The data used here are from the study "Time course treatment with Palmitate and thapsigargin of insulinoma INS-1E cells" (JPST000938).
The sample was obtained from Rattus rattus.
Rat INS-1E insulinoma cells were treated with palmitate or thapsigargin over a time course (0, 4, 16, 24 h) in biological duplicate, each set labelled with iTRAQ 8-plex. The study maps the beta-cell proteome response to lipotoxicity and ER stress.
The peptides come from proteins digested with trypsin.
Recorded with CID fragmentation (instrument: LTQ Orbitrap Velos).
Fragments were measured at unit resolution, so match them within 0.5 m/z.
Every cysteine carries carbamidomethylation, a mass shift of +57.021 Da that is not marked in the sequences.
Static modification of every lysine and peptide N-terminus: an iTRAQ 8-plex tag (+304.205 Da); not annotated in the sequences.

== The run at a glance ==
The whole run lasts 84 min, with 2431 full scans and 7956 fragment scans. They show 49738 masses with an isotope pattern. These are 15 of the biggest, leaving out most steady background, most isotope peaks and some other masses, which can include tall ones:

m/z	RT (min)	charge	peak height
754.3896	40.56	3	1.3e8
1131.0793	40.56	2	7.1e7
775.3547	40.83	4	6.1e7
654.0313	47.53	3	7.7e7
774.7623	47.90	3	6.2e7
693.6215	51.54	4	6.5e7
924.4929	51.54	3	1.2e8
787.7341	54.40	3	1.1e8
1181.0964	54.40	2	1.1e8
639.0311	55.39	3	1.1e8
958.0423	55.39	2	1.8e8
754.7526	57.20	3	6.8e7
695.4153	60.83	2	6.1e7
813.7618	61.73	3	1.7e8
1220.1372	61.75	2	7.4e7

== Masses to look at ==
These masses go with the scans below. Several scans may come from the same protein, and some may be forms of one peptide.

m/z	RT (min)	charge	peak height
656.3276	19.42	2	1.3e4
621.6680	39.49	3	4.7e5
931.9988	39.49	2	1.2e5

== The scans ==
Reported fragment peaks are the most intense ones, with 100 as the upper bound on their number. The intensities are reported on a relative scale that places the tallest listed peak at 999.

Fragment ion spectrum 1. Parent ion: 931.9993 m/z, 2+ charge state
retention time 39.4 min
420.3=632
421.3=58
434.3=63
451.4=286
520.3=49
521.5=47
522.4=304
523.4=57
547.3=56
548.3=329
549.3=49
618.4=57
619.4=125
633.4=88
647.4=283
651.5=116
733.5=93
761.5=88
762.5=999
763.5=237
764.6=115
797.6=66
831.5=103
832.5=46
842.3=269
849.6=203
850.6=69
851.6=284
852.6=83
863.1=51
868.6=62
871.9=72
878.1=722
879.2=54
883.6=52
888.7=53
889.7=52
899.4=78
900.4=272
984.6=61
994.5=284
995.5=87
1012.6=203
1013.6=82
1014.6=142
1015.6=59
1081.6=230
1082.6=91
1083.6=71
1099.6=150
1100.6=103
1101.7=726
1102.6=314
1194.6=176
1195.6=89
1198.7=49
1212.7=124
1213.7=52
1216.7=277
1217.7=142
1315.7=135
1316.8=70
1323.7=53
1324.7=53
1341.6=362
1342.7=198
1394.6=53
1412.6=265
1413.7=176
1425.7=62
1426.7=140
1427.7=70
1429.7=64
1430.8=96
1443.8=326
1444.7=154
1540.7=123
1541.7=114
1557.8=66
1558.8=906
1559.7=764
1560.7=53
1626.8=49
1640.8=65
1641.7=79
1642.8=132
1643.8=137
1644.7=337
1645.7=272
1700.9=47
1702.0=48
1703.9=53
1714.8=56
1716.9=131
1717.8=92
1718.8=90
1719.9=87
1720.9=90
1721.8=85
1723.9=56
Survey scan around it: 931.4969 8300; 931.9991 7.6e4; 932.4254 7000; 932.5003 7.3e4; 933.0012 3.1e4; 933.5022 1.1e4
Identified fragments:
y1 +K	451.4
y2 +A	522.4
y3 +E	651.5
y5 +SL	851.6
y6 +Y	1014.6
y7 +S	1101.7
y8 +D	1216.7
y9 +V	1315.7
y10 +Q	1443.8
b1 +D	420.3
b2 +Q	548.3
b3 +V	647.4
b4 +D	762.5
b5 +S	849.6
b6 +Y	1012.6
b7 +S	1099.6
b8 +L	1212.7
b9 +E	1341.6
b10 +A	1412.6
y1-NH3	434.3
y3-H2O	633.4
y8-H2O	1198.7
y10-H2O	1425.7
b5-H2O	831.5
b6-H2O	994.5
b7-H2O	1081.6
b8-H2O	1194.6
b9-H2O	1323.7
b10-H2O	1394.6
a2	520.3
a3	619.4
a6	984.6
b1 M+1	421.3
y2 M+1	523.4
b2 M+1	549.3
b4 M+1	763.5
b5 M+1	850.6
y5 M+1	852.6
b6 M+1	1013.6
y6 M+1	1015.6
b7-H2O M+1	1082.6
b7 M+1	1100.6
y7 M+1	1102.6
b8 M+1	1213.7
y8 M+1	1217.7
y9 M+1	1316.8
b9 M+1	1342.7
b10 M+1	1413.7
y10 M+1	1444.7
First choice: DQVDSYSLEAK
Certainty: 99%
Close rivals: none close

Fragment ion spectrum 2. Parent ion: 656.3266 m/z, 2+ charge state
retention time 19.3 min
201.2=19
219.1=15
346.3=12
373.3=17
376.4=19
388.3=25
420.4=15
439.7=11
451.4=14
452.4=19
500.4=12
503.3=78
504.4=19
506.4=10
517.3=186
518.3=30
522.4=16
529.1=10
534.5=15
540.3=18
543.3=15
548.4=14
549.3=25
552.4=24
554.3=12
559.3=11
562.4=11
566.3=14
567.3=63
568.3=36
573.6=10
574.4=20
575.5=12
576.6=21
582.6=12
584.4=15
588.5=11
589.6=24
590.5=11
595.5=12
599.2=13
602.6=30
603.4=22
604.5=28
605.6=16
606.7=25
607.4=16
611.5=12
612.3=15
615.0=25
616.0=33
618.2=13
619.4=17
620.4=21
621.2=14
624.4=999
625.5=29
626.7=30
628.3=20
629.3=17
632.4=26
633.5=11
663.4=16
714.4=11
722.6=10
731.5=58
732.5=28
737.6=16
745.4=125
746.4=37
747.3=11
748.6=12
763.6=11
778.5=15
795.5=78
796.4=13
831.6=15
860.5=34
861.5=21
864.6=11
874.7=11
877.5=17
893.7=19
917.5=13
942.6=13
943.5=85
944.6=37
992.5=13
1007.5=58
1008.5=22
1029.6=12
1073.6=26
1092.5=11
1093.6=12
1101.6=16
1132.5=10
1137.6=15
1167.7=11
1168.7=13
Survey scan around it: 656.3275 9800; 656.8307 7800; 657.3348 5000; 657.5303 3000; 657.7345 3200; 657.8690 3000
Identified fragments:
y4	517.3
y5 +D	632.4
y6 +I	745.4
y7 +D	860.5
b2 +M(+15.99)D	567.3
b4 +ID	795.5
b6 +NV	1008.5
b2-H2O	549.3
y4 M+1	518.3
y5 M+1	633.5
y6 M+1	746.4
b4 M+1	796.4
y7 M+1	861.5
First choice: M(+15.99)DIDNVER
Certainty: 90%
Close rivals: none close

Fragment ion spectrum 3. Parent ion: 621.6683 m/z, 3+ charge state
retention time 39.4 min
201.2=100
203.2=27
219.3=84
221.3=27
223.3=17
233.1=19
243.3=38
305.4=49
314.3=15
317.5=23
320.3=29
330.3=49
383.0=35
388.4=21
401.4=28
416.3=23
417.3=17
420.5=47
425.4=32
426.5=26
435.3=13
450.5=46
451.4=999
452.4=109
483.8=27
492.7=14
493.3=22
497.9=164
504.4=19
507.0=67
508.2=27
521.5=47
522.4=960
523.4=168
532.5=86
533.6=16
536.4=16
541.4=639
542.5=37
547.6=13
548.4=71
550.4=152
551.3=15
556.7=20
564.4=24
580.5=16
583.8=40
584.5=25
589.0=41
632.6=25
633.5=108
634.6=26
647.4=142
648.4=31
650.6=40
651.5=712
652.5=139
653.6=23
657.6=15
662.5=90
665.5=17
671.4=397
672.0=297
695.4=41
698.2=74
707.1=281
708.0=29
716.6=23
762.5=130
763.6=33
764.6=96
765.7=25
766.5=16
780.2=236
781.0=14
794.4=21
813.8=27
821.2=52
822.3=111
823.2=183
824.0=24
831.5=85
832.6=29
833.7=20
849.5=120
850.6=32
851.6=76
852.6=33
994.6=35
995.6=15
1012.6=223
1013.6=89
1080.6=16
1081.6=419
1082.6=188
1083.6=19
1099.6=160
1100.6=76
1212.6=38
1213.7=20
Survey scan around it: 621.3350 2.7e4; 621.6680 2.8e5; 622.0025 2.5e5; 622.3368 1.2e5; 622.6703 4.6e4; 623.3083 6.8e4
Same neutral mass as scan 1, in a different charge state and at about the same time. Shared peaks include scan 1's b5, b6, b7, b8, y1, y2, y3 and y5.
Identified fragments:
y1 +K	451.4
y2 +A	522.4
y3 +E	651.5
y4 +L	764.6
y5 +S	851.6
b1 +D	420.5
b2 +Q	548.4
b3 +V	647.4
b4 +D	762.5
b5 +S	849.5
b5++	425.4
b6 +Y	1012.6
b6++	507.0
b7 +S	1099.6
b7++	550.4
b8 +L	1212.6
b9++ +E	671.4
b10++ +A	707.1
y3-H2O	633.5
b5-H2O	831.5
b6-H2O	994.6
b6-H2O++	497.9
b7-H2O	1081.6
b7-H2O++	541.4
b9-H2O++	662.5
y1 M+1	452.4
y2 M+1	523.4
y3-H2O M+1	634.6
b3 M+1	648.4
y3 M+1	652.5
b4 M+1	763.6
y4 M+1	765.7
b5-H2O M+1	832.6
b5 M+1	850.6
y5 M+1	852.6
b6-H2O M+1	995.6
b6 M+1	1013.6
b7-H2O M+1	1082.6
b7 M+1	1100.6
b8 M+1	1213.7
First choice: DQVDSYSLEAK
Certainty: 99%
Close rivals: none close

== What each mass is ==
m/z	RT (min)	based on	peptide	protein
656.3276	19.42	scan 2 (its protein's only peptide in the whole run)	M(+15.99)DIDNVER	Abca1 (rests on one peptide)
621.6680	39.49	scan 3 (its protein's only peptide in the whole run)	DQVDSYSLEAK	Eml1 (rests on one peptide)
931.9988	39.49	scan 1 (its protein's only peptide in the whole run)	DQVDSYSLEAK	Eml1 (rests on one peptide)